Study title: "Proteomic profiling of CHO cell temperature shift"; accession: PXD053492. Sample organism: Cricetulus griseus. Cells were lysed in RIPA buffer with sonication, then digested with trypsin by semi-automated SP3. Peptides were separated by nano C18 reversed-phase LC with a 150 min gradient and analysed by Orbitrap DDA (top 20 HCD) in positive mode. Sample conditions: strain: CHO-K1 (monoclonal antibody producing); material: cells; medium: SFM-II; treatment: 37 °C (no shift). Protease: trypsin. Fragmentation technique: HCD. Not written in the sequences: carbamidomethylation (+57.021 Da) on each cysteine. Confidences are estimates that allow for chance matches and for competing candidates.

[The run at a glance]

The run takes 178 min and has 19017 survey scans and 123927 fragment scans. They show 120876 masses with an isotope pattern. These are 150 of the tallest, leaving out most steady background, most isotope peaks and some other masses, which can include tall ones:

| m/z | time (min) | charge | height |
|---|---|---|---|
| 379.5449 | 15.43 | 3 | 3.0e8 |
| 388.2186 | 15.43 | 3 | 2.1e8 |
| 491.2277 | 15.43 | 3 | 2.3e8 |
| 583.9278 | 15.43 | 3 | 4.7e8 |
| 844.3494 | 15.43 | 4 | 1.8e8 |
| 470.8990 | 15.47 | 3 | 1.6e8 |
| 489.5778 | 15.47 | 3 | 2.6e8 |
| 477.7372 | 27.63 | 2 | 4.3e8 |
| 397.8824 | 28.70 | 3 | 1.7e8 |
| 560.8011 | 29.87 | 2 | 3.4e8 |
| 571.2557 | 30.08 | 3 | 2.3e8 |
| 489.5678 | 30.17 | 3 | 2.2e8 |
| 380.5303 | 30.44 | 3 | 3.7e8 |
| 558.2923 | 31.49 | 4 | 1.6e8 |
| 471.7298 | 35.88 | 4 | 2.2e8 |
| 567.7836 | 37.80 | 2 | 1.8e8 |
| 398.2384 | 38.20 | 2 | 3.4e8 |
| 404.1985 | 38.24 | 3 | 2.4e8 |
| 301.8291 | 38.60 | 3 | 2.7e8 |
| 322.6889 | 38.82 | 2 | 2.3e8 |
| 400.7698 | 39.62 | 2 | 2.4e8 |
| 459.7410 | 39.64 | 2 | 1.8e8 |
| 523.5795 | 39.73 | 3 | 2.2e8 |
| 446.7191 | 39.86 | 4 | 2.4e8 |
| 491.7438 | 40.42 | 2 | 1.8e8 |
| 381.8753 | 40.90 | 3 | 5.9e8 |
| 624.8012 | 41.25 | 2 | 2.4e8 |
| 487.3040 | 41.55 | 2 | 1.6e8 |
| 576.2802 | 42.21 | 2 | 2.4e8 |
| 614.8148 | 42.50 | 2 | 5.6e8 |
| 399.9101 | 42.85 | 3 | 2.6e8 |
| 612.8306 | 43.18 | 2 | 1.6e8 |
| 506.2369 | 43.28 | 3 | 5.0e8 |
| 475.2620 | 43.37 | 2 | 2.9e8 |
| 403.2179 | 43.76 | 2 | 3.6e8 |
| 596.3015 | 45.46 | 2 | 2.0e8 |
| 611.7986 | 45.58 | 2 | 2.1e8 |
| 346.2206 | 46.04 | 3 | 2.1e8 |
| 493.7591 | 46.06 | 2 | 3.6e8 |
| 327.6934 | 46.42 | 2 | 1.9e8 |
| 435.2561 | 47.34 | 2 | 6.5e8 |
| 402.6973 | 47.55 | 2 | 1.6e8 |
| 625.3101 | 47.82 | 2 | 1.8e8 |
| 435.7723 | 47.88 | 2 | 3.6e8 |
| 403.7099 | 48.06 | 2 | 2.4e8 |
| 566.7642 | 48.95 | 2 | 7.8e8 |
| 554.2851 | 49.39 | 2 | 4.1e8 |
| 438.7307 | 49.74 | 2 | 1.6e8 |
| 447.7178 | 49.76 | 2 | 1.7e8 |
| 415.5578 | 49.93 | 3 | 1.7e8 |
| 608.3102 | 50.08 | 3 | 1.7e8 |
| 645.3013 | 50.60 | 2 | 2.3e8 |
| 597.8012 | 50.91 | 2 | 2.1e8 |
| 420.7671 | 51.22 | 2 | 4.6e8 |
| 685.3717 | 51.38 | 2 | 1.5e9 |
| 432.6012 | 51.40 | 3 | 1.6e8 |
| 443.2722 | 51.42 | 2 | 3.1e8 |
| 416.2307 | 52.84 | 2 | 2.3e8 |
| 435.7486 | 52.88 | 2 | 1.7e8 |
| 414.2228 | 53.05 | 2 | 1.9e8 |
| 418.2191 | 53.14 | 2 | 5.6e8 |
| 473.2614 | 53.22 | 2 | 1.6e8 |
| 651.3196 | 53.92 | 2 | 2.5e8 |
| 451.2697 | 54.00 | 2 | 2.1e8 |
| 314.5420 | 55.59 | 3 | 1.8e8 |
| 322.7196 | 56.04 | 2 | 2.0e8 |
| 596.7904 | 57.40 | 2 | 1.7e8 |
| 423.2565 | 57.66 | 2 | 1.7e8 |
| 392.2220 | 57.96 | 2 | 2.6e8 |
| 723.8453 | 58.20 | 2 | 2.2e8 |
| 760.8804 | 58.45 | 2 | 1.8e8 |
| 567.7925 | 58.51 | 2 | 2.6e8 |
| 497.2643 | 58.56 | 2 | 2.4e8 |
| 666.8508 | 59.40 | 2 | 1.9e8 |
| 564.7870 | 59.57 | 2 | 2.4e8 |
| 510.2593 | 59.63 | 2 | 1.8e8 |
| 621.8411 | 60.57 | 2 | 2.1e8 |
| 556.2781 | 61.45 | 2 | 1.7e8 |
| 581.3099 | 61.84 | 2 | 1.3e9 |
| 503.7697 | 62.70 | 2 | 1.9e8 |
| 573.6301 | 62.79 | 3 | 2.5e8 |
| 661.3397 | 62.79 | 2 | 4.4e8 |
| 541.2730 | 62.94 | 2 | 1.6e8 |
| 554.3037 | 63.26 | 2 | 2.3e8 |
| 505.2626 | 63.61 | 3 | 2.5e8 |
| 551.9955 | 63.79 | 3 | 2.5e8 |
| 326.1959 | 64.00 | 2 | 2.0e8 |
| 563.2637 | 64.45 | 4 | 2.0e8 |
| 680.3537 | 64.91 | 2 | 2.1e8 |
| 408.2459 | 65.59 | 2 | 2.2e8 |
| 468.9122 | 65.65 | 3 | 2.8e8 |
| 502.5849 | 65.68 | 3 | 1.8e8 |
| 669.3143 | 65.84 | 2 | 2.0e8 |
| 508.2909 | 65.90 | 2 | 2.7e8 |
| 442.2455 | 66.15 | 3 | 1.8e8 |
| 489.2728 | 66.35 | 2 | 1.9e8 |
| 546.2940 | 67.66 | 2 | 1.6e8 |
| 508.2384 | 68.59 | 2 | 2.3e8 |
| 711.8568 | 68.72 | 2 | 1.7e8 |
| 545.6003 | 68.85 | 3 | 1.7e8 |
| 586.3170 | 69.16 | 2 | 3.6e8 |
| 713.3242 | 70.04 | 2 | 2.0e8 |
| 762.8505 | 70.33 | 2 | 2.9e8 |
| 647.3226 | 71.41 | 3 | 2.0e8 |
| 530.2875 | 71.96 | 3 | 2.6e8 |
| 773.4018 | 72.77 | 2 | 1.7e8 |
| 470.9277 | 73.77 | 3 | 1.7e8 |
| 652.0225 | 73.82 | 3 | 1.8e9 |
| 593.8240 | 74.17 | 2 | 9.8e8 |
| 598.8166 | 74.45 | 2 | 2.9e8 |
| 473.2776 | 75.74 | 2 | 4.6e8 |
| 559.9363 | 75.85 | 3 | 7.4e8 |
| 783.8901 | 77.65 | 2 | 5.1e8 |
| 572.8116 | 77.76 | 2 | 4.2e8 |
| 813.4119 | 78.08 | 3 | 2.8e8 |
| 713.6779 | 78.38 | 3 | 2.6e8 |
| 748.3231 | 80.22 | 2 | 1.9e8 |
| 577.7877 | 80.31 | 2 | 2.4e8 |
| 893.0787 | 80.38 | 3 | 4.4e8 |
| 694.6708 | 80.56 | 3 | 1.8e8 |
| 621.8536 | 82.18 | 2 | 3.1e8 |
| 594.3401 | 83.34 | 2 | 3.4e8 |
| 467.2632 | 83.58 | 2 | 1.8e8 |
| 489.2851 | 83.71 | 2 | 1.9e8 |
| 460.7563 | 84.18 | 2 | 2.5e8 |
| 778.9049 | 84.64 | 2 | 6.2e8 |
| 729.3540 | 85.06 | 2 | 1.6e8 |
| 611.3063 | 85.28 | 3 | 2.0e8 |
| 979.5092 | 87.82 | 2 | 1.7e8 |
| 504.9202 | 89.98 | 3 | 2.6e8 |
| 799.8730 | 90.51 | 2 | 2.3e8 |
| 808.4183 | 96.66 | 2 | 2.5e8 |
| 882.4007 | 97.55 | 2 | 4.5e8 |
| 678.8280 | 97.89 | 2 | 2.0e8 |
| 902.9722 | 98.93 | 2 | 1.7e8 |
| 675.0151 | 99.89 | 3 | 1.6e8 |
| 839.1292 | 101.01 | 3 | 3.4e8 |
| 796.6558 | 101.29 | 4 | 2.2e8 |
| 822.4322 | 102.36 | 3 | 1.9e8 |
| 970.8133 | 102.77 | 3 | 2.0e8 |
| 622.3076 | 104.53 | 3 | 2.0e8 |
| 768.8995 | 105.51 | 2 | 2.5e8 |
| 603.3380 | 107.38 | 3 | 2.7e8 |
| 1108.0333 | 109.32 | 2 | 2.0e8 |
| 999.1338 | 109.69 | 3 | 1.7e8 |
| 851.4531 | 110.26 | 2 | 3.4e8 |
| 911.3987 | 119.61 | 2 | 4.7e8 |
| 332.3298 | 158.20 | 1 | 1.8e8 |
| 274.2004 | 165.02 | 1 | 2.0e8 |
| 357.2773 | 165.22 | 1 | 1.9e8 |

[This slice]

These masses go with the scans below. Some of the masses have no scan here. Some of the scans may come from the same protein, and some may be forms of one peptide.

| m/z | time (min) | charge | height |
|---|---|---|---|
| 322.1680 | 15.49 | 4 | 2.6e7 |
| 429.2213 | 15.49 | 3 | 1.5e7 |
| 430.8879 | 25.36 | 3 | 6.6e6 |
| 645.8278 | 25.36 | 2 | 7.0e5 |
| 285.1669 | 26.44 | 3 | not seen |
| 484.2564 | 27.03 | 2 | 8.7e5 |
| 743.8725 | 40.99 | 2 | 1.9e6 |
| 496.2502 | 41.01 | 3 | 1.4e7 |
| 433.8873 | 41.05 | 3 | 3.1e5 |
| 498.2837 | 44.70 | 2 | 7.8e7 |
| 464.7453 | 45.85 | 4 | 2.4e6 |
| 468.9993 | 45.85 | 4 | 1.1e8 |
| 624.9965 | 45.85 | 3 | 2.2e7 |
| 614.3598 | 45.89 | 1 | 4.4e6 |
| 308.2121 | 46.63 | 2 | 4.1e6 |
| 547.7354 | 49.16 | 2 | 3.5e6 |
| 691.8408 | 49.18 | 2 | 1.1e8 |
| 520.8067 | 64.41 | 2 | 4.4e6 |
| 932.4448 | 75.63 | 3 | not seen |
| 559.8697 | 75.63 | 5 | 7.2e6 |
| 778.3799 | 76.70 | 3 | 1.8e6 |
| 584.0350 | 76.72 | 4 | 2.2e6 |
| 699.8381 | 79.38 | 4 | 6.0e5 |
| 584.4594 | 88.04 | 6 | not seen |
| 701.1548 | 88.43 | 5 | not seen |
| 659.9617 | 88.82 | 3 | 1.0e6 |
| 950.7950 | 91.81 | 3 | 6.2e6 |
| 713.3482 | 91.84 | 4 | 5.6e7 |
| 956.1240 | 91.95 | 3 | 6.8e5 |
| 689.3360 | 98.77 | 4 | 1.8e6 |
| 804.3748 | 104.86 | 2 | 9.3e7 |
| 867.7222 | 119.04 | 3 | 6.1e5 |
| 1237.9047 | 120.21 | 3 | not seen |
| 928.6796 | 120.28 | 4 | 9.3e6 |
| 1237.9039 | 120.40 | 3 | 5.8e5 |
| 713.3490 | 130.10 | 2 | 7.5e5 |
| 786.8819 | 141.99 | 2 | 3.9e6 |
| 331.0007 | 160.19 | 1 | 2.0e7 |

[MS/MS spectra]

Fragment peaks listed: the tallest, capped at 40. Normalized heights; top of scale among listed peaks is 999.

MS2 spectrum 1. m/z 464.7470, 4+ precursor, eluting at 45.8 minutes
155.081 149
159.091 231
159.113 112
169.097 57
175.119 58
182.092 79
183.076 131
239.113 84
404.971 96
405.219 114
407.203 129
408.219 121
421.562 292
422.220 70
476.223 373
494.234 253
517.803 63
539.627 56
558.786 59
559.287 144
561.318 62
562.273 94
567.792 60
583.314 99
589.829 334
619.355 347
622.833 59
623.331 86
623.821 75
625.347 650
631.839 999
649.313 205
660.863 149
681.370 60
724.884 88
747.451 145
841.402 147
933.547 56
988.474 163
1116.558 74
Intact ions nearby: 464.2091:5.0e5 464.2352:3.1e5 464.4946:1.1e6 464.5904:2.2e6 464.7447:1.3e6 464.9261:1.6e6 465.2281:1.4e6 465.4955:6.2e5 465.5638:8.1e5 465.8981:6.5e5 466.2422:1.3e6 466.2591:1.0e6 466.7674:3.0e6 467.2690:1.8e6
Ion assignments: 583.314: y9^2, 631.839: y10^2 +P, 421.562: y10^3, 681.370: y11^2 +V, 724.884: y12^2 +S, 539.627: y14^3 +PA, 404.971: y14^4, 183.076: b2 +(pyro)-QA, 622.833: y10-H2O^2, 623.331: y10-NH3^2, 155.081: a2, 405.219: y14^4 isotope
Candidate peptides:
1) (pyro)-QAGPASVPLRSEEEFKK 90%

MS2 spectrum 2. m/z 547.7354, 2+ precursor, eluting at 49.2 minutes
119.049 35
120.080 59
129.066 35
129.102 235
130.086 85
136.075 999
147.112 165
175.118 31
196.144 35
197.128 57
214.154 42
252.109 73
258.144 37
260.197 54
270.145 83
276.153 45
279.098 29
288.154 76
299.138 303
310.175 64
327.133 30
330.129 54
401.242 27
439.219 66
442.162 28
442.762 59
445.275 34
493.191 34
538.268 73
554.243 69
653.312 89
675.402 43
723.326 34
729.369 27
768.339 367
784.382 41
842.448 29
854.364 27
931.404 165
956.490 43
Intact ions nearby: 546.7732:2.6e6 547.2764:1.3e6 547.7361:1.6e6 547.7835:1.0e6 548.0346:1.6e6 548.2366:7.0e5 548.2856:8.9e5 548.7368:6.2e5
Ion assignments: 147.112: y1 +K, 276.153: y2 +E, 439.219: y3 +Y, 554.243: y4 +D, 653.312: y5 +V, 768.339: y6 +D, 931.404: y7 +Y, 327.133: b2 +YY, 442.162: b3 +D, 129.102: y1-H2O, 130.086: y1-NH3, 258.144: y2-H2O, 299.138: a2, 279.098: int YD, 330.129: int DVD, 493.191: int YDVD, 136.075: imm(Y)
Candidate peptides:
1) YYDVDYEK 99%

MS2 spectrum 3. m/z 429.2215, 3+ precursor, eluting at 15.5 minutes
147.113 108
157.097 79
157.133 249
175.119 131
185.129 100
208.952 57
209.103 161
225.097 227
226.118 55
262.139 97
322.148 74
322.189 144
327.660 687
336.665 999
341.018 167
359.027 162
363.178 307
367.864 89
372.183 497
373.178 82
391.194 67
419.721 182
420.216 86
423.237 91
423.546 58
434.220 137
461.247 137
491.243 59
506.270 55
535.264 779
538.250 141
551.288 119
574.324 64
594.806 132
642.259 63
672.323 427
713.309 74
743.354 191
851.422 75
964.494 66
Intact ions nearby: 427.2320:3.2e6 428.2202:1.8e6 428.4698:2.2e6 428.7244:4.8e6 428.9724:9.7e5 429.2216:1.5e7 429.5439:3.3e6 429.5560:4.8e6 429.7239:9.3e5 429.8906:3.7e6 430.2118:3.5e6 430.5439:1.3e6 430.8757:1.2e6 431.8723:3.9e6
Ion assignments: 147.113: y1 +K, 262.139: y2 +D, 538.250: y4 +FE, 851.422: y7 +ANK, 964.494: y8 +L, 551.288: y9^2 +H, 594.806: y10^2 +S, 322.148: b3 +PSH, 506.270: b5 +LA, 157.097: a2, 423.546: p-NH3^3
Candidate peptides:
1) PSHLANKFEDK 90%

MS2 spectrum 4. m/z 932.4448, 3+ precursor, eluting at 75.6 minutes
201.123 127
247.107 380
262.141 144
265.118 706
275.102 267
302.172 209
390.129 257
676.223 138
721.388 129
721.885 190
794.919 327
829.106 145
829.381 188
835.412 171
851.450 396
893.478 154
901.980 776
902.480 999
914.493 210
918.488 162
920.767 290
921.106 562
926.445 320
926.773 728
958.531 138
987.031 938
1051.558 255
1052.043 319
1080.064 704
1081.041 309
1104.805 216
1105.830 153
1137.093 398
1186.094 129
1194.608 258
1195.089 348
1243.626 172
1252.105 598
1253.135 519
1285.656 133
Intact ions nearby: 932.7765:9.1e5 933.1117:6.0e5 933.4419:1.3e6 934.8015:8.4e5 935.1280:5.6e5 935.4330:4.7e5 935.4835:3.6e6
Ion assignments: 262.141: y2 +DK, 1285.656: y11, 721.388: y12^2 +R, 794.919: y13^2 +F, 851.450: y14^2 +L, 901.980: y15^2 +T, 958.531: y16^2 +I, 987.031: y17^2 +G, 1051.558: y18^2 +E, 1080.064: y19^2 +G, 1137.093: y20^2 +N, 1194.608: y21^2 +D, 1252.105: y22^2 +D, 893.478: y15-NH3^2, 1186.094: y21-NH3^2, 275.102: b2-H2O, 390.129: b3-H2O, 676.223: b6-H2O, 265.118: a2, 926.445: p-H2O^3, 926.773: p-NH3^3, 721.885: y12^2 isotope, 902.480: y15^2 isotope
Candidate peptides:
1) EYDDNGEGITLFRPSHLANKFEDK 99%

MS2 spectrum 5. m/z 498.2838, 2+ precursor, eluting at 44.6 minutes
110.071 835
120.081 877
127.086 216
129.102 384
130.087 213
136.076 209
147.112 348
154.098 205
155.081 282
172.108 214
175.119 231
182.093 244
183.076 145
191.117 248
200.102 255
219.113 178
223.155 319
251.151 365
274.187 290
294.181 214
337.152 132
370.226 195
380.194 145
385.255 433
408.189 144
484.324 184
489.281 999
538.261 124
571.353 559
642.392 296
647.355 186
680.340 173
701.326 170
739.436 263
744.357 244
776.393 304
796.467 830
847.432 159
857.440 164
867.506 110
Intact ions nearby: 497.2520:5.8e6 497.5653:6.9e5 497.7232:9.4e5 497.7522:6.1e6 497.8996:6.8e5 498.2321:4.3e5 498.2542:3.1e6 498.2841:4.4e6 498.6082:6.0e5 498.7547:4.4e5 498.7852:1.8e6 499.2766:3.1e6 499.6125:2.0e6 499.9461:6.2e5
Ion assignments: 175.119: y1 +R, 385.255: y3 +PL, 484.324: y4 +V, 571.353: y5 +S, 642.392: y6 +A, 370.226: y7^2 +P, 796.467: y8 +G, 867.506: y9 +A, 200.102: b2 +QA, 182.093: b2-H2O, 183.076: b2-NH3, 337.152: b4-NH3, 408.189: b5-NH3, 172.108: a2, 489.281: p-H2O^2, 127.086: int GP-CO, 155.081: int GP
Candidate peptides:
1) QAGPASVPLR 99%
Probably mixed in: HLTDAYFK/2 at m/z 497.75, with 147.112: y1, 251.151: b2, 294.181: y2, 538.261: b5, 701.326: b6, 744.357: y6, 857.440: y7

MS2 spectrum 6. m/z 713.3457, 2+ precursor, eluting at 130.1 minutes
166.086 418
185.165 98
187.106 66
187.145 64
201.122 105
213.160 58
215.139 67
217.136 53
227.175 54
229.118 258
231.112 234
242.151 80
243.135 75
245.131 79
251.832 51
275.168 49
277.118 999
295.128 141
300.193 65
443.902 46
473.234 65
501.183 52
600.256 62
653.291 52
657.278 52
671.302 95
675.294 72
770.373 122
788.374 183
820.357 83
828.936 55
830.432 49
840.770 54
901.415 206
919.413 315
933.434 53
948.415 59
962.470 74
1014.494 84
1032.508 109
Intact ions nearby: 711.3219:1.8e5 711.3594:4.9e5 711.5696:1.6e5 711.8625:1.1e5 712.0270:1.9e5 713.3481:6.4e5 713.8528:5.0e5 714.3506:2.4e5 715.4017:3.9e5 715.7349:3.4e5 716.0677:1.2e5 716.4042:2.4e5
Ion assignments: 166.086: y1 +F, 295.128: y2 +E, 187.106: b2 +VS, 675.294: b8, 788.374: b9 +L, 919.413: b10 +M, 1032.508: b11 +L, 277.118: y2-H2O, 600.256: b7-H2O, 657.278: b8-H2O, 770.373: b9-H2O, 901.415: b10-H2O, 1014.494: b11-H2O, 185.165: int LV-CO, 201.122: int VE-CO, 213.160: int LV, 217.136: int LM-CO, 229.118: int VE, 242.151: int AGL, 245.131: int LM
Candidate peptides:
1) VSDTGSAGLMLVEF 99%

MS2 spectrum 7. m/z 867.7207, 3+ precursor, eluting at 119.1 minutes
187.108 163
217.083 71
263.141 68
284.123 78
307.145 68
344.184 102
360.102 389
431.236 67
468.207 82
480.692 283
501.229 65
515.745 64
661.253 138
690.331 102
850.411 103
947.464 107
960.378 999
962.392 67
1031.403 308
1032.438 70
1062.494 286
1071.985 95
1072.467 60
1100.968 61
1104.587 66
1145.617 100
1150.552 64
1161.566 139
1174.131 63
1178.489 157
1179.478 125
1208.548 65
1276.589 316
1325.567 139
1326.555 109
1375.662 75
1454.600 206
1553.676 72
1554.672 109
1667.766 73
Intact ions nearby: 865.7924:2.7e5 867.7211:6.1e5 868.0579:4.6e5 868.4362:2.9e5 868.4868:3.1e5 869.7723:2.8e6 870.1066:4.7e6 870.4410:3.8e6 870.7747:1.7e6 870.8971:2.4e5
Ion assignments: 307.145: y2 +CK, 501.229: y4 +GH, 661.253: y5 +C, 960.378: y7 +PW(ox), 480.692: y7^2, 1031.403: y8 +A, 1178.489: y9 +F, 1325.567: y10 +F, 1454.600: y11 +E, 1553.676: y12 +V, 187.108: b2 +VS, 1276.589: b13, 1062.494: y18-H2O^2, 284.123: b3-H2O, 217.083: int DT, 1554.672: y12 isotope
Candidate peptides:
1) VSDTGSAGLM(ox)LVEFFAPW(ox)CGHCK 30%
2) VSDTGSAGLM(ox)LVEFFAP(ox)WCGHCK 5%
3) anything else 65%

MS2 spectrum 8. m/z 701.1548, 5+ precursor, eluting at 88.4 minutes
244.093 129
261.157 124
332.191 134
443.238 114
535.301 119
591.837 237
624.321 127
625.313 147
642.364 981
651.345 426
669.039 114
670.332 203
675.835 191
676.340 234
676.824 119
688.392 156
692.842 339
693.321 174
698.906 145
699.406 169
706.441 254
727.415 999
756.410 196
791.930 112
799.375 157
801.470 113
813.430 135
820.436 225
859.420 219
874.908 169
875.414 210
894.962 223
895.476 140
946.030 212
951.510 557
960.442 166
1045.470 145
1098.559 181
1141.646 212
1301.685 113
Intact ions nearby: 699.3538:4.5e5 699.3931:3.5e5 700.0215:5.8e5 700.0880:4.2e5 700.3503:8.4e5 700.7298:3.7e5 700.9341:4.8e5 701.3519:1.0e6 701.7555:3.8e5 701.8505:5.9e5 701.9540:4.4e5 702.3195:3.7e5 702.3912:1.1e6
Ion assignments: 261.157: y2 +NK, 332.191: y3 +A, 535.301: y9^2, 591.837: y10^2 +L, 642.364: y11^2 +T, 698.906: y12^2 +I, 727.415: y13^2 +G, 791.930: y14^2 +E, 820.436: y15^2 +G, 670.332: b6, 799.375: b7 +E, 1098.559: b10 +SLV, 874.908: b15^2, 960.442: b17^2 +NG, 651.345: y6-H2O, 244.093: int GEG, 699.406: y12^2 isotope, 875.414: b15^2 isotope
Candidate peptides:
1) FAHTNVESLVKEYDDNGEGITLFRPSHLANK 90%

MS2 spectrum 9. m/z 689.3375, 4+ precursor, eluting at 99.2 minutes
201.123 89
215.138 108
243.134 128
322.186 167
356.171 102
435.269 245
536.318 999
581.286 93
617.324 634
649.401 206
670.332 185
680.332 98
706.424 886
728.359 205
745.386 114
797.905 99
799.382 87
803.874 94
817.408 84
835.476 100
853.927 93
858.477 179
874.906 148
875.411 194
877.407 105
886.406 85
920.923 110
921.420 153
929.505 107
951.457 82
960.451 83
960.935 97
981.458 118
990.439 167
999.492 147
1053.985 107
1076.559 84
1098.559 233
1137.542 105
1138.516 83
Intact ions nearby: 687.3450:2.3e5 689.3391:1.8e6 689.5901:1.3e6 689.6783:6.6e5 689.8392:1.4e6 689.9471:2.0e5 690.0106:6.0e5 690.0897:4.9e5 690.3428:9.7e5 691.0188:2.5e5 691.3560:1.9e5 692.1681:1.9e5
Against scan 8, this peptide measures about 747.42 Da lighter. The peaks in common include that scan's b6, b7, b10, b15^2 and b17^2.
Ion assignments: 322.186: y2 +FR, 435.269: y3 +L, 536.318: y4 +T, 649.401: y5 +I, 706.424: y6 +G, 835.476: y7 +E, 356.171: b3 +FAH, 670.332: b6 +TNV, 799.382: b7 +E, 886.406: b8 +S, 999.492: b9 +L, 1098.559: b10 +V, 817.408: b14^2, 874.906: b15^2 +D, 960.451: b17^2 +NG, 201.123: int SL, 215.138: int IT, 875.411: b15^2 isotope
Candidate peptides:
1) FAHTNVESLVKEYDDNGEGITLFR 99%

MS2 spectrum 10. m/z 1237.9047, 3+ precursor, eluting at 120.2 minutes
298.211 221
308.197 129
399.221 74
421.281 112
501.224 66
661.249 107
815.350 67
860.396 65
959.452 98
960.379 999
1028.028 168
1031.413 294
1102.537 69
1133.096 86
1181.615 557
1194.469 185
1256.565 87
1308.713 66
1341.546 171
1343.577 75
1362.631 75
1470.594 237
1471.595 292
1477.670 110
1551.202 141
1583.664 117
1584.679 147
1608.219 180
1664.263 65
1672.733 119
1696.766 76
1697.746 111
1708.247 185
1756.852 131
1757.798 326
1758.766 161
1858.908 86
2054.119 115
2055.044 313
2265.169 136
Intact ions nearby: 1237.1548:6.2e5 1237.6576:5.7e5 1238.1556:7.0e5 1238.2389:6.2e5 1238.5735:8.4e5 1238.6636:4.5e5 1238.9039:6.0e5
Ion assignments: 501.224: y4, 661.249: y5 +C, 960.379: y7 +PW(ox), 1031.413: y8 +A, 1194.469: y9 +Y, 1341.546: y10 +F, 1470.594: y11 +E, 1583.664: y12 +I, 1696.766: y13 +L, 298.211: b3 +VVV, 1102.537: b10, 399.221: int VVAE, 1471.595: y11 isotope, 1584.679: y12 isotope
Candidate peptides:
1) VVVAENFDDIVNNEDKDVLIEFYAPW(ox)CGHCK 30%
2) VVVAENFDDIVNNEDKDVLIEFYAP(ox)WCGHCK 5%
3) anything else 65%

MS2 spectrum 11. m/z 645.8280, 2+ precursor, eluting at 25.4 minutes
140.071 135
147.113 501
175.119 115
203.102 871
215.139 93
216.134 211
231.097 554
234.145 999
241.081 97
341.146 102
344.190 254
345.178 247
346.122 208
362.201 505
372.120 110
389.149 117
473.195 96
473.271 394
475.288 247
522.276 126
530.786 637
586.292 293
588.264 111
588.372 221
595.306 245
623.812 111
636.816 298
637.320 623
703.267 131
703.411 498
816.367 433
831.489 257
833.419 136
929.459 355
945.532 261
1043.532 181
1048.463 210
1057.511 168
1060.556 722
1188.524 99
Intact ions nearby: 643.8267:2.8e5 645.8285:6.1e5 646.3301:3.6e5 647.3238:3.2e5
Ion assignments: 147.113: y1 +K, 234.145: y2 +S, 362.201: y3 +Q, 475.288: y4 +I, 588.372: y5 +L, 703.411: y6 +D, 831.489: y7 +K, 945.532: y8 +N, 473.271: y8^2, 1060.556: y9 +D, 530.786: y9^2, 595.306: y10^2 +E, 231.097: b2 +TE, 346.122: b3 +D, 588.264: b5 +NK, 816.367: b7 +DL, 929.459: b8 +I, 1057.511: b9 +Q, 216.134: y2-H2O, 344.190: y3-H2O, 345.178: y3-NH3, 1043.532: y9-NH3, 522.276: y9-NH3^2, 586.292: y10-H2O^2, 203.102: a2, 636.816: p-H2O^2, 637.320: p-NH3^2, 473.195: int DNKD
Candidate peptides:
1) TEDNKDLIQSK 99%

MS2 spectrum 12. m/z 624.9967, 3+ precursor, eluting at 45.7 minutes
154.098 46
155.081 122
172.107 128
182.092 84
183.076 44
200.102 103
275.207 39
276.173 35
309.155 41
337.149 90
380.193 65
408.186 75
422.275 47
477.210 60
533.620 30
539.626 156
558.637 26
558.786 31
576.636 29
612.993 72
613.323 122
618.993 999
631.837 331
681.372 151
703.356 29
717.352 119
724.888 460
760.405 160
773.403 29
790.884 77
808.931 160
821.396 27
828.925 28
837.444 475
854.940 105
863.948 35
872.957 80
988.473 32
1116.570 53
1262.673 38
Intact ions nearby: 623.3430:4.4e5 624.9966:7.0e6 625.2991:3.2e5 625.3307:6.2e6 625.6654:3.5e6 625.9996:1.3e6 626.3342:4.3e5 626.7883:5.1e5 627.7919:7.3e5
Compared with scan 1, the neutral mass is about 17.01 Da heavier. Shared peaks include that scan's y10^2, y11^2, y12^2 and y14^3.
Ion assignments: 275.207: y2 +KK, 422.275: y3 +F, 1262.673: y10, 631.837: y10^2, 681.372: y11^2 +V, 724.888: y12^2 +S, 760.405: y13^2 +A, 808.931: y14^2 +P, 539.626: y14^3, 837.444: y15^2 +G, 872.957: y16^2 +A, 200.102: b2 +QA, 863.948: b16^2, 828.925: y15-NH3^2, 182.092: b2-H2O, 183.076: b2-NH3, 337.149: b4-NH3, 408.186: b5-NH3, 717.352: b14-H2O^2, 790.884: b15-H2O^2, 854.940: b16-H2O^2, 172.107: a2, 618.993: p-H2O^3, 155.081: int GP
Candidate peptides:
1) QAGPASVPLRSEEEFKK 99%

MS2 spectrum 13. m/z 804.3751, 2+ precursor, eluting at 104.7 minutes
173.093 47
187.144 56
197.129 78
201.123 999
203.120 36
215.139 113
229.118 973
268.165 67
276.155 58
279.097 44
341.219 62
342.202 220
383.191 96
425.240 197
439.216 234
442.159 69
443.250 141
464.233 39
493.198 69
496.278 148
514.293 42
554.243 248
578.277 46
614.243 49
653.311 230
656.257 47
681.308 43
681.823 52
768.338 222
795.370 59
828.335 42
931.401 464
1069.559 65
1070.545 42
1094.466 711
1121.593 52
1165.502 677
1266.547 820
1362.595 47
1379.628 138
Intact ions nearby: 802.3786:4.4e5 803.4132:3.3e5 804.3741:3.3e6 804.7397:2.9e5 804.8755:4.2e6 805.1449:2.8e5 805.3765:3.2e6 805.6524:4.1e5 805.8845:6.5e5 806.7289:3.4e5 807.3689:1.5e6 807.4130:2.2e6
Against scan 2, this peptide measures about 513.28 Da heavier. Recurring here: scan 2's y2, y3, y4, y5, y6 and y7.
Ion assignments: 276.155: y2 +EK, 439.216: y3 +Y, 554.243: y4 +D, 653.311: y5 +V, 768.338: y6 +D, 931.401: y7 +Y, 1094.466: y8 +Y, 1165.502: y9 +A, 1266.547: y10 +T, 1379.628: y11 +L, 229.118: b2 +DL, 342.202: b3 +L, 443.250: b4 +T, 1362.595: y11-NH3, 681.308: y11-H2O^2, 425.240: b4-H2O, 496.278: b5-H2O, 201.123: a2, 795.370: p-H2O^2, 173.093: int TA, 187.144: int LT-CO, 197.129: int LT-H2O, 215.139: int LT, 279.097: int YD, 442.159: int YYD
Candidate peptides:
1) DLLTAYYDVDYEK 99%

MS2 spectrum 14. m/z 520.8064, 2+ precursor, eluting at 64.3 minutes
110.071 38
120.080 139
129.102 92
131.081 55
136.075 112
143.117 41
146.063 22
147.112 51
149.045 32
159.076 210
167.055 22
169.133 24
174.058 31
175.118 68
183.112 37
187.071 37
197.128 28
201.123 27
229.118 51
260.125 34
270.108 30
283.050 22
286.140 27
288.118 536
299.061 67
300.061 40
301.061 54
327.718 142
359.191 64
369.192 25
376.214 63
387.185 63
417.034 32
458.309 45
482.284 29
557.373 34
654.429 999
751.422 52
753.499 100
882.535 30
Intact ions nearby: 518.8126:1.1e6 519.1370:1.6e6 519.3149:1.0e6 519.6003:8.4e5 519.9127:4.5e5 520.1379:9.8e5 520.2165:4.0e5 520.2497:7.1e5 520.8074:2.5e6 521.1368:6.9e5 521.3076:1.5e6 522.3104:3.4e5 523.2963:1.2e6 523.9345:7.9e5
Ion assignments: 175.118: y1 +R, 458.309: y4 +VAI, 557.373: y5 +V, 654.429: y6 +P, 327.718: y6^2, 753.499: y7 +V, 882.535: y8 +E, 159.076: b2 +TG, 288.118: b3 +E, 387.185: b4 +V, 270.108: b3-H2O, 131.081: a2, 260.125: a3, 359.191: a4, 169.133: int VP-CO, 187.071: int GE, 197.128: int VP, 201.123: int EV-CO, 229.118: int EV, 286.140: int GEV
Candidate peptides:
1) TGEVPVVAIR 99%

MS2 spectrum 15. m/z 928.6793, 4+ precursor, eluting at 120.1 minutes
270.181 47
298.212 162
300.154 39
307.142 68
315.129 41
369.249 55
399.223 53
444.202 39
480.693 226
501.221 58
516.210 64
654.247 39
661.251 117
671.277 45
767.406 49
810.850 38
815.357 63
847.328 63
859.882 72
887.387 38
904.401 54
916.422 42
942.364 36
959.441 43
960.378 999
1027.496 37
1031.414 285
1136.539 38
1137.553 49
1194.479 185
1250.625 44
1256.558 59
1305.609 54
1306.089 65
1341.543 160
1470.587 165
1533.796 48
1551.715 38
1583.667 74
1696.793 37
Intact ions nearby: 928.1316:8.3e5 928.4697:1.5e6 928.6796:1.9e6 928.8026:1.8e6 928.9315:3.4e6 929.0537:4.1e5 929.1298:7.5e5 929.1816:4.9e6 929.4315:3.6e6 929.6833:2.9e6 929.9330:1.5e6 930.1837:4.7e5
Ion assignments: 307.142: y2 +CK, 444.202: y3 +H, 501.221: y4 +G, 661.251: y5 +C, 847.328: y6 +W, 960.378: y7 +P(ox), 480.693: y7^2, 1031.414: y8 +A, 516.210: y8^2, 1194.479: y9 +Y, 1341.543: y10 +F, 671.277: y10^2, 1470.587: y11 +E, 1583.667: y12 +I, 298.212: b3 +VVV, 369.249: b4 +A, 1250.625: b22-H2O^2, 270.181: int VVA, 300.154: int VAE, 315.129: int AEN, 399.223: int VVAE, 654.247: int P(ox)WCGH
Candidate peptides:
1) VVVAENFDDIVNNEDKDVLIEFYAP(ox)WCGHCK 65%
2) VVVAENFDDIVNNEDKDVLIEFYAPW(ox)CGHCK 25%

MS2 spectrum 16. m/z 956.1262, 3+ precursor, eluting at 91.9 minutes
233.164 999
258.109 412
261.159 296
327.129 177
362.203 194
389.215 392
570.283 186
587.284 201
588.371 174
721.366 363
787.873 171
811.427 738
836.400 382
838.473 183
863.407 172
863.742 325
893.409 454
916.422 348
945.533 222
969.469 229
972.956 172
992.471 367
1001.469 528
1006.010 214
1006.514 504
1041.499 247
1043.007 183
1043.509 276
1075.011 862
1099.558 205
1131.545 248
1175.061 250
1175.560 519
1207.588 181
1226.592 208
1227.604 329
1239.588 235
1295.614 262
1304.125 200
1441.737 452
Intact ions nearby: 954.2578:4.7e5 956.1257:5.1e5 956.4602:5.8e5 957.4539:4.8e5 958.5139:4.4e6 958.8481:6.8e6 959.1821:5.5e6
Against scan 11, the neutral mass is about 1575.72 Da heavier. The peaks in common include that scan's y3, y5 and y8.
Ion assignments: 362.203: y3 +QSK, 588.371: y5 +LI, 945.533: y8 +NKD, 787.873: y13^2, 836.400: y14^2 +P, 916.422: y15^2 +C, 972.956: y16^2 +I, 1001.469: y17^2 +G, 1075.011: y18^2 +F, 1131.545: y19^2 +I, 1175.061: y20^2 +S, 1239.588: y21^2 +E, 261.159: b2 +FI, 389.215: b3 +Q, 969.469: y17-CH4SO^2, 992.471: y17-H2O^2, 1043.007: y18-CH4SO^2, 1207.588: y21-CH4SO^2, 587.284: b5-H2O, 233.164: a2, 258.109: int QE, 1043.509: y18-CH4SO^2 isotope, 1175.560: y20^2 isotope
Candidate peptides:
1) FIQESIFGICPHM(ox)TEDNKDLIQSK 99%

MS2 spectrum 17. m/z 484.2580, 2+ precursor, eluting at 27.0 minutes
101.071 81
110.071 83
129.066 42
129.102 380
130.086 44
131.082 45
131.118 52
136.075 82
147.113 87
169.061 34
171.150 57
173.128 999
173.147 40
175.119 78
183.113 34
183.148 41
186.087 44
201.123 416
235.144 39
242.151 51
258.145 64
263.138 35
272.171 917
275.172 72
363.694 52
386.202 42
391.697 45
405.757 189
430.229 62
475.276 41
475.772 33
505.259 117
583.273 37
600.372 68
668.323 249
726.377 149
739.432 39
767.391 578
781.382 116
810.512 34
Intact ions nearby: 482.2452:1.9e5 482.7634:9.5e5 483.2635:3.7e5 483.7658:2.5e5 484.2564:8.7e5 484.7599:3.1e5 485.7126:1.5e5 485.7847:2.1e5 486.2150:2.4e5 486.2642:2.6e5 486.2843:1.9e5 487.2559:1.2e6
Ion assignments: 147.113: y1 +K, 275.172: y2 +Q, 505.259: y4 +TE, 668.323: y5 +Y, 767.391: y6 +V, 201.123: b2 +TV, 129.102: y1-H2O, 130.086: y1-NH3, 258.145: y2-NH3, 386.202: y3-H2O, 183.113: b2-H2O, 173.128: a2, 235.144: int VY-CO, 263.138: int VY, 101.071: imm(Q), 136.075: imm(Y)
Candidate peptides:
1) TVVYTEQK 99%

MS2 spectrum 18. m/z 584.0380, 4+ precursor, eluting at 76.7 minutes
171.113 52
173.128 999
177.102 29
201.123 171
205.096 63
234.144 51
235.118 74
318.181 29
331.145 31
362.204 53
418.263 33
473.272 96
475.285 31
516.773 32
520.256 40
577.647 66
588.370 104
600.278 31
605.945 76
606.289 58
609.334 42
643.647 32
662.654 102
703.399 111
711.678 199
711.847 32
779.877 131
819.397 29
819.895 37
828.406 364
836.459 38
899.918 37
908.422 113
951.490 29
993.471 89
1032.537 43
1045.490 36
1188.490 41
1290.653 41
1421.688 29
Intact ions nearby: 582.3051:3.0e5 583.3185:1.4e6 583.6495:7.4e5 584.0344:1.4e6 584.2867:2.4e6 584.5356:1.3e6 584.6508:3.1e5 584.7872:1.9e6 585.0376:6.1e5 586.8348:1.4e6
Against scan 11, this peptide measures about 1042.48 Da heavier. The peaks in common include that scan's y2, y3, y4, y5, y6 and y8^2.
Ion assignments: 234.144: y2 +SK, 362.204: y3 +Q, 475.285: y4 +I, 588.370: y5 +L, 703.399: y6 +D, 473.272: y8^2 +NK, 1290.653: y11 +TED, 1421.688: y12 +M, 779.877: y13^2 +H, 520.256: y13^3, 828.406: y14^2 +P, 908.422: y15^2 +C, 605.945: y15^3, 643.647: y16^3 +I, 993.471: y17^2 +G, 662.654: y17^3, 711.678: y18^3 +F, 201.123: b2 +SI, 819.397: y14-H2O^2, 819.895: y14-NH3^2, 899.918: y15-NH3^2, 173.128: a2, 171.113: int GI, 177.102: int FG-CO, 205.096: int FG, 235.118: int PH, 318.181: int IFG, 331.145: int GIC
Candidate peptides:
1) SIFGICPHMTEDNKDLIQSK 99%

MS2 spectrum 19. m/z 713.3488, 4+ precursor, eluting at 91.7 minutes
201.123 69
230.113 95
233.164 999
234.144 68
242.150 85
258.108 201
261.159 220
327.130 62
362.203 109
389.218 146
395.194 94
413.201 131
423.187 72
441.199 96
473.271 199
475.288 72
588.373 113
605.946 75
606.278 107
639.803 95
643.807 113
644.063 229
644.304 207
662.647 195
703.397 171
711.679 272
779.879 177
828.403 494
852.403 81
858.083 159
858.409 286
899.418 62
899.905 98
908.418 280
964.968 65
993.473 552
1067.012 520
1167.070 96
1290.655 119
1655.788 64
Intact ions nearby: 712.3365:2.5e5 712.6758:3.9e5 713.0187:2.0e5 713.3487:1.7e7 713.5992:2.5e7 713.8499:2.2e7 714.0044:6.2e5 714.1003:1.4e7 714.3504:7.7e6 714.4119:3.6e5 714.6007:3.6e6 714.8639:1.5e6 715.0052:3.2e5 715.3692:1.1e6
Relative to scan 16, the neutral mass is about 15.99 Da lighter. Recurring here: scan 16's b2, b3, y3 and y5. Shifted by that mass, divided by the ion's charge: scan 16's y13^2 to 779.879, y14^2 to 828.403, y15^2 to 908.418, y16^2 to 964.968, y17^2 to 993.473.
Ion assignments: 234.144: y2 +SK, 362.203: y3 +Q, 475.288: y4 +I, 588.373: y5 +L, 703.397: y6 +D, 473.271: y8^2 +NK, 1290.655: y11 +TED, 779.879: y13^2 +HM, 1655.788: y14 +P, 828.403: y14^2, 908.418: y15^2 +C, 605.946: y15^3, 964.968: y16^2 +I, 993.473: y17^2 +G, 662.647: y17^3, 1067.012: y18^2 +F, 711.679: y18^3, 1167.070: y20^2 +SI, 261.159: b2 +FI, 389.218: b3 +Q, 899.418: y15-H2O^2, 899.905: y15-NH3^2, 233.164: a2, 201.123: int SI, 230.113: int QE-CO, 242.150: int IQ, 258.108: int QE, 606.278: y15^3 isotope
Candidate peptides:
1) FIQESIFGICPHMTEDNKDLIQSK 99%

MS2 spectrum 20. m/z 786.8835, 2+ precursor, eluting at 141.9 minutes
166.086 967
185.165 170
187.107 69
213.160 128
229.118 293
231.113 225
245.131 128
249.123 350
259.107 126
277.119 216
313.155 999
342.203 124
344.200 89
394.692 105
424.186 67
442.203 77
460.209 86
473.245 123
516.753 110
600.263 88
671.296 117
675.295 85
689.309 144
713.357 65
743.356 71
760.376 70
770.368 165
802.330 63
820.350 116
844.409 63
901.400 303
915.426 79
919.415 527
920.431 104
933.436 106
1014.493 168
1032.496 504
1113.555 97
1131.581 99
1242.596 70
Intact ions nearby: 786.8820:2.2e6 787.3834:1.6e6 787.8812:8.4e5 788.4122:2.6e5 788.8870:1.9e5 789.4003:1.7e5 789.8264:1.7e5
Against scan 6, the neutral mass is about 147.08 Da heavier. The peaks in common include that scan's b2, b8, b10, b11 and y1. Moved by the same mass: that scan's y2 to 442.203 (y3 here).
Ion assignments: 166.086: y1 +F, 313.155: y2 +F, 442.203: y3 +E, 1113.555: y10, 187.107: b2 +VS, 460.209: b5 +DTG, 675.295: b8 +SAG, 919.415: b10 +LM, 1032.496: b11 +L, 1131.581: b12 +V, 424.186: y3-H2O, 600.263: b7-H2O, 770.368: b9-H2O, 901.400: b10-H2O, 1014.493: b11-H2O, 1242.596: b13-H2O, 185.165: int LV-CO, 213.160: int LV, 229.118: int VE, 245.131: int LM, 249.123: int EF-CO, 259.107: int EF-H2O, 277.119: int EF, 342.203: int LVE, 344.200: int MLV, 473.245: int MLVE
Candidate peptides:
1) VSDTGSAGLMLVEFF 99%

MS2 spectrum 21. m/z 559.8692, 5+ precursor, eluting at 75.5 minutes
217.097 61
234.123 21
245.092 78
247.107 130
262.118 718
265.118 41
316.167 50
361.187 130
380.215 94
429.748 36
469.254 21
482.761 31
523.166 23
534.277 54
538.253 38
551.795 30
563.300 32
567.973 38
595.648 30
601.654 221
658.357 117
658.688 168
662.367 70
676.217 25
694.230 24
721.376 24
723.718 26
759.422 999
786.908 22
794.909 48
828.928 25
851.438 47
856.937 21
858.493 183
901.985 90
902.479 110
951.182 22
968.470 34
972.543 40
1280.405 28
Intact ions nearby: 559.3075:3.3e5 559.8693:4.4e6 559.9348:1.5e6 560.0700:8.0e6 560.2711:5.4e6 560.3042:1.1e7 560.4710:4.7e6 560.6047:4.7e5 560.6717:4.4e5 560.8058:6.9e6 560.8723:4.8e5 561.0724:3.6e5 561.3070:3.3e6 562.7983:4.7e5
The same neutral mass as scan 4, at another charge and at about the same time. Recurring here: scan 4's y12^2, y13^2 and y15^2.
Ion assignments: 538.253: y4, 851.438: y7 +ANK, 482.761: y8^2 +L, 721.376: y12^2, 794.909: y13^2 +F, 567.973: y14^3 +L, 901.985: y15^2 +T, 601.654: y15^3, 658.357: y17^3 +GI, 523.166: b4, 694.230: b6 +NG, 676.217: b6-H2O, 265.118: a2, 658.688: y17^3 isotope, 902.479: y15^2 isotope
Candidate peptides:
1) EYDDNGEGITLFRPSHLANKFEDK 90%
Probably mixed in: FNVPVSLESK/2 at m/z 560.30, with 262.118: b2, 361.187: b3, 563.300: y5, 662.367: y6, 759.422: y7, 858.493: y8

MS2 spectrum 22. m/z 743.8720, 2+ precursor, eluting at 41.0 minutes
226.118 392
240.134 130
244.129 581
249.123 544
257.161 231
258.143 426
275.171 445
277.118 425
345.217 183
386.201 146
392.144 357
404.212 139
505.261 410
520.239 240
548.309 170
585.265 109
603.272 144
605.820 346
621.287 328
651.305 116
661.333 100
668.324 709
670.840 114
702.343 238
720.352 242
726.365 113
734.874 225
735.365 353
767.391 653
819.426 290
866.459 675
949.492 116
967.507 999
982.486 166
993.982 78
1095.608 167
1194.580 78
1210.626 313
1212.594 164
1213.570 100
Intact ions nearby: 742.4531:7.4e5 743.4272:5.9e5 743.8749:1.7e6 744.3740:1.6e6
Against scan 17, this peptide measures about 519.23 Da heavier. Shared peaks include that scan's y2, y4, y5 and y6. Moved by the same mass: scan 17's b2 to 720.352 (b6 here).
Ion assignments: 275.171: y2 +QK, 404.212: y3 +E, 505.261: y4 +T, 668.324: y5 +Y, 767.391: y6 +V, 866.459: y7 +V, 967.507: y8 +T, 1095.608: y9 +K, 548.309: y9^2, 1210.626: y10 +D, 605.820: y10^2, 277.118: b2 +FE, 392.144: b3 +D, 520.239: b4 +K, 621.287: b5 +T, 720.352: b6 +V, 819.426: b7 +V, 982.486: b8 +Y, 257.161: y2-H2O, 258.143: y2-NH3, 386.201: y3-H2O, 949.492: y8-H2O, 661.333: y11-H2O^2, 603.272: b5-H2O, 702.343: b6-H2O, 249.123: a2, 734.874: p-H2O^2, 735.365: p-NH3^2, 244.129: int DK
Candidate peptides:
1) FEDKTVVYTEQK 99%

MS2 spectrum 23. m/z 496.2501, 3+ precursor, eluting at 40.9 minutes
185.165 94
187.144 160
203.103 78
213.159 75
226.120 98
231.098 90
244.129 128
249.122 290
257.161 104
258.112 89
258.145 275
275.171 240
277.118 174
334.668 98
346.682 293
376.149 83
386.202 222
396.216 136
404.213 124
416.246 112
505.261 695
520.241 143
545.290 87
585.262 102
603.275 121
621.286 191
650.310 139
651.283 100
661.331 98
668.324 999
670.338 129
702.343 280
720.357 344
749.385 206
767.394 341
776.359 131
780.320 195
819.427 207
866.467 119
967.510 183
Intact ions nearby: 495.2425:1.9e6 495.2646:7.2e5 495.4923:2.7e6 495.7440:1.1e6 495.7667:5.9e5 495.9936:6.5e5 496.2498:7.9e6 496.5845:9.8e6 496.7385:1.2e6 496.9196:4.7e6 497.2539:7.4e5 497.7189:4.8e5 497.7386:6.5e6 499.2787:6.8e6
Same neutral mass as scan 22, at another charge and at about the same time. The peaks in common include scan 22's b7, y2, y3, y4, y5, y6, y7 and y8.
Ion assignments: 275.171: y2 +QK, 404.213: y3 +E, 505.261: y4 +T, 668.324: y5 +Y, 334.668: y5^2, 767.394: y6 +V, 866.467: y7 +V, 967.510: y8 +T, 670.338: y11^2 +EDK, 277.118: b2 +FE, 520.241: b4 +DK, 621.286: b5 +T, 720.357: b6 +V, 819.427: b7 +V, 257.161: y2-H2O, 258.145: y2-NH3, 386.202: y3-H2O, 244.129: y4-H2O^2, 650.310: y5-H2O, 749.385: y6-H2O, 661.331: y11-H2O^2, 603.275: b5-H2O, 702.343: b6-H2O, 249.122: a2, 203.103: int TE-CO, 231.098: int TE
Candidate peptides:
1) FEDKTVVYTEQK 99%

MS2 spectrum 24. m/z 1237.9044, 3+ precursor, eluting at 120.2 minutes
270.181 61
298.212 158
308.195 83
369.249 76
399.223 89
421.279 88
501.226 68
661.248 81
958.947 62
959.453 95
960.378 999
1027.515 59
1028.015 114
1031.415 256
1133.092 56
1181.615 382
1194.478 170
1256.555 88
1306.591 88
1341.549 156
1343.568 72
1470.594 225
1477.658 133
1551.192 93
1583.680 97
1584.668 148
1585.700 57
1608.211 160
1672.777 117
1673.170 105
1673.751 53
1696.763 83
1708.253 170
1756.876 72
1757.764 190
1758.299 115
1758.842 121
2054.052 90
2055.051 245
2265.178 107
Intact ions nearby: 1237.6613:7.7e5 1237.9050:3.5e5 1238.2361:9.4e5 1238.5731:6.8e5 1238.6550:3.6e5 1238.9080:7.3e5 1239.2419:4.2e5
Ion assignments: 501.226: y4, 661.248: y5 +C, 960.378: y7 +PW(ox), 1031.415: y8 +A, 1194.478: y9 +Y, 1341.549: y10 +F, 1470.594: y11 +E, 1583.680: y12 +I, 1696.763: y13 +L, 298.212: b3 +VVV, 369.249: b4 +A, 1673.751: b15, 958.947: b17^2 +KD, 270.181: int VVA, 399.223: int VVAE, 959.453: b17^2 isotope
Candidate peptides:
1) VVVAENFDDIVNNEDKDVLIEFYAPW(ox)CGHCK 30%
2) VVVAENFDDIVNNEDKDVLIEFYAP(ox)WCGHCK 5%
3) anything else 65%

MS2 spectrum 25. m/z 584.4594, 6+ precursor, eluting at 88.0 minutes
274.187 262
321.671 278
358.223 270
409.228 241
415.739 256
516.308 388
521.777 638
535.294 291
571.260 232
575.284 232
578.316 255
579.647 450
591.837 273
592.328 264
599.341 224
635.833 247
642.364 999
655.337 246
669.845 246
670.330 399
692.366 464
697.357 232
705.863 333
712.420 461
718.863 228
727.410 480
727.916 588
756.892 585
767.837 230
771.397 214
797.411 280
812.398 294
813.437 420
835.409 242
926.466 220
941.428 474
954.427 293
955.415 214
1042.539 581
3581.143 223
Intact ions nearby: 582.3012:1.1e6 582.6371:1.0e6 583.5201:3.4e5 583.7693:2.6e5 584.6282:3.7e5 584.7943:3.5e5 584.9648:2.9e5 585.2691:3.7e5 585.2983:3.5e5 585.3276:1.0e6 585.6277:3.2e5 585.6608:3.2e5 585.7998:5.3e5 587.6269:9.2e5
Same neutral mass as scan 8, in a different charge state and at about the same time. Shared peaks include scan 8's b6, y9^2, y10^2, y11^2 and y13^2.
Ion assignments: 535.294: y9^2, 591.837: y10^2 +L, 642.364: y11^2 +T, 727.410: y13^2 +GI, 571.260: b5, 670.330: b6 +V, 926.466: y17-NH3^2, 669.845: b12-NH3^2, 727.916: y13^2 isotope
Candidate peptides:
1) FAHTNVESLVKEYDDNGEGITLFRPSHLANK 60%
2) anything else 40%

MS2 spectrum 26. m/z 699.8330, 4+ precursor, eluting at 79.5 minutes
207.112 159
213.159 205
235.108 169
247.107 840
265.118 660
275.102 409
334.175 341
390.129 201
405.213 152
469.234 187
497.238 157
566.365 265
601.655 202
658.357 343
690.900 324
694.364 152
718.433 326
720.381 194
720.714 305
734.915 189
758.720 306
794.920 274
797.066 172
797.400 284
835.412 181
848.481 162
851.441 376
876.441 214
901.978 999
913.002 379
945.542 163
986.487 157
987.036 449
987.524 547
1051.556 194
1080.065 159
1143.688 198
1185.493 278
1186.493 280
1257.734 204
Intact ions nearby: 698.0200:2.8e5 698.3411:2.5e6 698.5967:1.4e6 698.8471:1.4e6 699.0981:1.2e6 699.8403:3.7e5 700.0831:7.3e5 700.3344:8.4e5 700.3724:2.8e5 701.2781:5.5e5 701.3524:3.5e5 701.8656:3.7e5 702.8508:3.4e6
Relative to scan 4, this peptide measures about 0.99 Da heavier. The peaks in common include scan 4's y13^2, y15^2, y17^2, y18^2 and y19^2.
Ion assignments: 851.441: y7, 794.920: y13^2, 901.978: y15^2 +TL, 601.655: y15^3, 987.036: y17^2 +GI, 658.357: y17^3, 1051.556: y18^2 +E, 1080.065: y19^2 +G, 720.381: y19^3, 758.720: y20^3 +N(deam), 797.066: y21^3 +D, 835.412: y22^3 +D, 275.102: b2-H2O, 390.129: b3-H2O, 265.118: a2, 405.213: int KFE, 720.714: y19^3 isotope, 797.400: y21^3 isotope
Candidate peptides:
1) EYDDN(deam)GEGITLFRPSHLANKFEDK 65%
2) EYDDNGEGITLFRPSHLANKFEDK isolated at M+1 20%
3) anything else 15%

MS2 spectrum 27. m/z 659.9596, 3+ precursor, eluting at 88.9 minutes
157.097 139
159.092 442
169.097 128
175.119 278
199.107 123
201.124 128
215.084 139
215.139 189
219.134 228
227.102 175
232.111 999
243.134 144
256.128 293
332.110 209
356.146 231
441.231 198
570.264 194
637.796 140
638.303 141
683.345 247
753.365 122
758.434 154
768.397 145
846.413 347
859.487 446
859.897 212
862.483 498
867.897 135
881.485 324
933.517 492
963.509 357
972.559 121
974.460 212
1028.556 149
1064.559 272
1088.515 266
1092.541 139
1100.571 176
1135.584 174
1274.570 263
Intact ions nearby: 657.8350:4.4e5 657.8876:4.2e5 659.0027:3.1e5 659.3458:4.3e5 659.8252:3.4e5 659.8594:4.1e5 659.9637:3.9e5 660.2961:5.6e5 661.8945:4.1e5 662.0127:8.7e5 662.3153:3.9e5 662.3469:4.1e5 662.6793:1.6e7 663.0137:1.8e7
Ion assignments: 175.119: y1 +R, 570.264: y4 +EHE, 683.345: y5 +L, 846.413: y6 +Y, 974.460: y7 +Q, 1088.515: y8 +N, 1274.570: y9 +W, 637.796: y9^2, 859.897: y13^2, 232.111: a2, 332.110: int DTD, 159.092: imm(W), 638.303: y9^2 isotope
Candidate peptides:
1) CVDTDIWNQYLEHER 99%

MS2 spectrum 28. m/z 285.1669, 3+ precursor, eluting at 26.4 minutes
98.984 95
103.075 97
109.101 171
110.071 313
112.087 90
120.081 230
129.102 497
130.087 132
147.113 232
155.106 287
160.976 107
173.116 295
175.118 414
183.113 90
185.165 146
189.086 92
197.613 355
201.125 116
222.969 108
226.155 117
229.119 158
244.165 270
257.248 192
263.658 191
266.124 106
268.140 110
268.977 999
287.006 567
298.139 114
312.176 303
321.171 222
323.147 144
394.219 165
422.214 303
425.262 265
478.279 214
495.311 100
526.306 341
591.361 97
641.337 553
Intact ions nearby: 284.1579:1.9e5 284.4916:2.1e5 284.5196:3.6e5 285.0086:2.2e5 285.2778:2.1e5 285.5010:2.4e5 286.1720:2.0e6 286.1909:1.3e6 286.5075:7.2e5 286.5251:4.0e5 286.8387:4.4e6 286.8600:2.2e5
Ion assignments: 175.118: y1 +R, 312.176: y2 +H, 425.262: y3 +L, 526.306: y4 +T, 263.658: y4^2, 641.337: y5 +D, 321.171: y5^2, 185.165: a2, 110.071: imm(H), 112.087: imm(R-NH3)
Candidate peptides:
1) VIDTLHR 99%

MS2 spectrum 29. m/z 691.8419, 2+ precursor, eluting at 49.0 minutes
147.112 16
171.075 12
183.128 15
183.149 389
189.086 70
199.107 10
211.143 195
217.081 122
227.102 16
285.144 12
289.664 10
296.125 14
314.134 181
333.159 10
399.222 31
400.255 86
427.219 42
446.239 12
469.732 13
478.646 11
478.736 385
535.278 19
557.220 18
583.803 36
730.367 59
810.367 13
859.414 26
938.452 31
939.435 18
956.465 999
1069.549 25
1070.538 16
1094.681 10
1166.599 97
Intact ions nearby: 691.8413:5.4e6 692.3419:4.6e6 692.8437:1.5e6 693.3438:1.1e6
Ion assignments: 147.112: y1 +K, 400.255: y4 +GPV, 730.367: y7 +TND, 859.414: y8 +E, 956.465: y9 +P, 478.736: y9^2, 1069.549: y10 +I, 535.278: y10^2, 1166.599: y11 +P, 583.803: y11^2, 217.081: b2 +SE, 314.134: b3 +P, 427.219: b4 +I, 938.452: y9-H2O, 939.435: y9-NH3, 469.732: y9-H2O^2, 296.125: b3-H2O, 189.086: a2, 399.222: a4, 183.149: int PI-CO, 199.107: int EP-CO, 211.143: int PI, 227.102: int EP, 557.220: int PETND
Candidate peptides:
1) SEPIPETNDGPVK 99%

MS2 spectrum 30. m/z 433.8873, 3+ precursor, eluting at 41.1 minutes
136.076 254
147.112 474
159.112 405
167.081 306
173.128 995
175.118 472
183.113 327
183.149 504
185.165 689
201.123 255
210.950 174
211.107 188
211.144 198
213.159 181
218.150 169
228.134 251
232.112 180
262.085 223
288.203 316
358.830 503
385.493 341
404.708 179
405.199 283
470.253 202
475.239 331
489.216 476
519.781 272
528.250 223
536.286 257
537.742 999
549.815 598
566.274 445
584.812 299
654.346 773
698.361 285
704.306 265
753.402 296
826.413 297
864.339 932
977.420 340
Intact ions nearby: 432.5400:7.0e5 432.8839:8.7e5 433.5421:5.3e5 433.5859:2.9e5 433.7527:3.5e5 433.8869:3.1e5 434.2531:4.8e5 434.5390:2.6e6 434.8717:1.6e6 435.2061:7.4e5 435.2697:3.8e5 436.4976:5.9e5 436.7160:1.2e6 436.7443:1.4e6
Ion assignments: 175.118: y1 +R, 528.250: y4 +HTD, 698.361: y6 +GI, 826.413: y7 +Q, 470.253: y8^2 +I, 519.781: y9^2 +V, 262.085: b2 +TC, 404.708: y7-H2O^2, 405.199: y7-NH3^2
Candidate peptides:
1) TCVIQGIHTDR 99%
Probably mixed in: INPLCNDHYR/3 at m/z 434.54, with 228.134: b2, 475.239: y3, 704.306: y5, 864.339: y6, 977.420: y7

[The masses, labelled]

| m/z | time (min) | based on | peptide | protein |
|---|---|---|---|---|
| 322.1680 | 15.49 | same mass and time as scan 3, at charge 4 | PSHLANKFEDK | Protein disulfide-isomerase (A0A8C2LPG3) |
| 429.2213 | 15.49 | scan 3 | PSHLANKFEDK | Protein disulfide-isomerase (A0A8C2LPG3) |
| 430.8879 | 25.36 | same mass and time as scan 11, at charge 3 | TEDNKDLIQSK | Protein disulfide-isomerase (A0A8C2LPG3) |
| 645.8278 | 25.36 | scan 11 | TEDNKDLIQSK | Protein disulfide-isomerase (A0A8C2LPG3) |
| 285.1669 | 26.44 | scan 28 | VIDTLHR | Armt1 |
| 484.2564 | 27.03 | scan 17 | TVVYTEQK | Protein disulfide-isomerase (A0A8C2LPG3) |
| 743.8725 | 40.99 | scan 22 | FEDKTVVYTEQK | Protein disulfide-isomerase (A0A8C2LPG3) |
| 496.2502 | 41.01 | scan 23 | FEDKTVVYTEQK | Protein disulfide-isomerase (A0A8C2LPG3) |
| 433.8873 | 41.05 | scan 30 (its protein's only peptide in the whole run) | TCVIQGIHTDR | Lyrm7 (rests on one peptide) |
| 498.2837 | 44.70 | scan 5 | QAGPASVPLR | Protein disulfide-isomerase (A0A8C2LPG3) |
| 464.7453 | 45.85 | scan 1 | (pyro)-QAGPASVPLRSEEEFKK | Protein disulfide-isomerase (A0A8C2LPG3) |
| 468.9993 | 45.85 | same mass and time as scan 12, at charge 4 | QAGPASVPLRSEEEFKK | Protein disulfide-isomerase (A0A8C2LPG3) |
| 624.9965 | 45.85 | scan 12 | QAGPASVPLRSEEEFKK | Protein disulfide-isomerase (A0A8C2LPG3) |
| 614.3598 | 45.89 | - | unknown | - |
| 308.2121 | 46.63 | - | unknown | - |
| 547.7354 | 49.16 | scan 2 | YYDVDYEK | Protein disulfide-isomerase (A0A8C2LPG3) |
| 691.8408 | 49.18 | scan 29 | SEPIPETNDGPVK | Protein disulfide-isomerase (A0A8C2LPG3) |
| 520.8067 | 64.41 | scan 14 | TGEVPVVAIR | Protein disulfide-isomerase (A0A8C2LPG3) |
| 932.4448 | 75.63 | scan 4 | EYDDNGEGITLFRPSHLANKFEDK | Protein disulfide-isomerase (A0A8C2LPG3) |
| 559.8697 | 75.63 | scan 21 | EYDDNGEGITLFRPSHLANKFEDK | Protein disulfide-isomerase (A0A8C2LPG3) |
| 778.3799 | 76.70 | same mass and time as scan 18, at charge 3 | SIFGICPHMTEDNKDLIQSK | Protein disulfide-isomerase (A0A8C2LPG3) |
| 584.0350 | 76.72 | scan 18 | SIFGICPHMTEDNKDLIQSK | Protein disulfide-isomerase (A0A8C2LPG3) |
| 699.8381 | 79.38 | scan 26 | EYDDN(deam)GEGITLFRPSHLANKFEDK (uncertain) | Protein disulfide-isomerase (A0A8C2LPG3) |
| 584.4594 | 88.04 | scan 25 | FAHTNVESLVKEYDDNGEGITLFRPSHLANK (uncertain) | Protein disulfide-isomerase (A0A8C2LPG3), if the peptide is right |
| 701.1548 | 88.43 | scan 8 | FAHTNVESLVKEYDDNGEGITLFRPSHLANK | Protein disulfide-isomerase (A0A8C2LPG3) |
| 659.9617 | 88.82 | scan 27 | CVDTDIWNQYLEHER | Armt1 |
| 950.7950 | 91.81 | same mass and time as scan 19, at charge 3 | FIQESIFGICPHMTEDNKDLIQSK | Protein disulfide-isomerase (A0A8C2LPG3) |
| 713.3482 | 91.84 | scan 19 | FIQESIFGICPHMTEDNKDLIQSK | Protein disulfide-isomerase (A0A8C2LPG3) |
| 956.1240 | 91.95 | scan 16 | FIQESIFGICPHM(ox)TEDNKDLIQSK | Protein disulfide-isomerase (A0A8C2LPG3) |
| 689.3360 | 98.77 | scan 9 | FAHTNVESLVKEYDDNGEGITLFR | Protein disulfide-isomerase (A0A8C2LPG3) |
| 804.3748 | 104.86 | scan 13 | DLLTAYYDVDYEK | Protein disulfide-isomerase (A0A8C2LPG3) |
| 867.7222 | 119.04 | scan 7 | VSDTGSAGLM(ox)LVEFFAPW(ox)CGHCK (only a guess) | Protein disulfide-isomerase (A0A8C2LPG3), if the peptide is right |
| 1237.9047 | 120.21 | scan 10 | VVVAENFDDIVNNEDKDVLIEFYAPW(ox)CGHCK (only a guess) | Protein disulfide-isomerase (A0A8C2LPG3), if the peptide is right |
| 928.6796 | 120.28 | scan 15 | VVVAENFDDIVNNEDKDVLIEFYAP(ox)WCGHCK (site uncertain) | Protein disulfide-isomerase (A0A8C2LPG3) |
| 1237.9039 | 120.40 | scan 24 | VVVAENFDDIVNNEDKDVLIEFYAPW(ox)CGHCK (only a guess) | Protein disulfide-isomerase (A0A8C2LPG3), if the peptide is right |
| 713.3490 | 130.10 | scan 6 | VSDTGSAGLMLVEF | Protein disulfide-isomerase (A0A8C2LPG3) |
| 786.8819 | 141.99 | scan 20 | VSDTGSAGLMLVEFF | Protein disulfide-isomerase (A0A8C2LPG3) |
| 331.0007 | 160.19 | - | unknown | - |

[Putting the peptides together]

- Scans 1, 2, 3, 4, 5, 6, 8, 9, 11, 12, 13, 14, 15, 16, 17, 18, 19, 20, 21, 22, 23, 26 and 29: 18 peptides of Protein disulfide-isomerase (A0A8C2LPG3). These scans cover residues 39-53, 131-147, 184-226, 235-271, 320-329 and 367-410 of its 505 residues. Scans 7, 10, 24 and 25 may belong here too.
- Scans 27 and 28: 2 peptides of Sugar phosphate phosphatase (Armt1, G3GU16). These scans cover residues 32-38 and 82-96 of its 439 residues.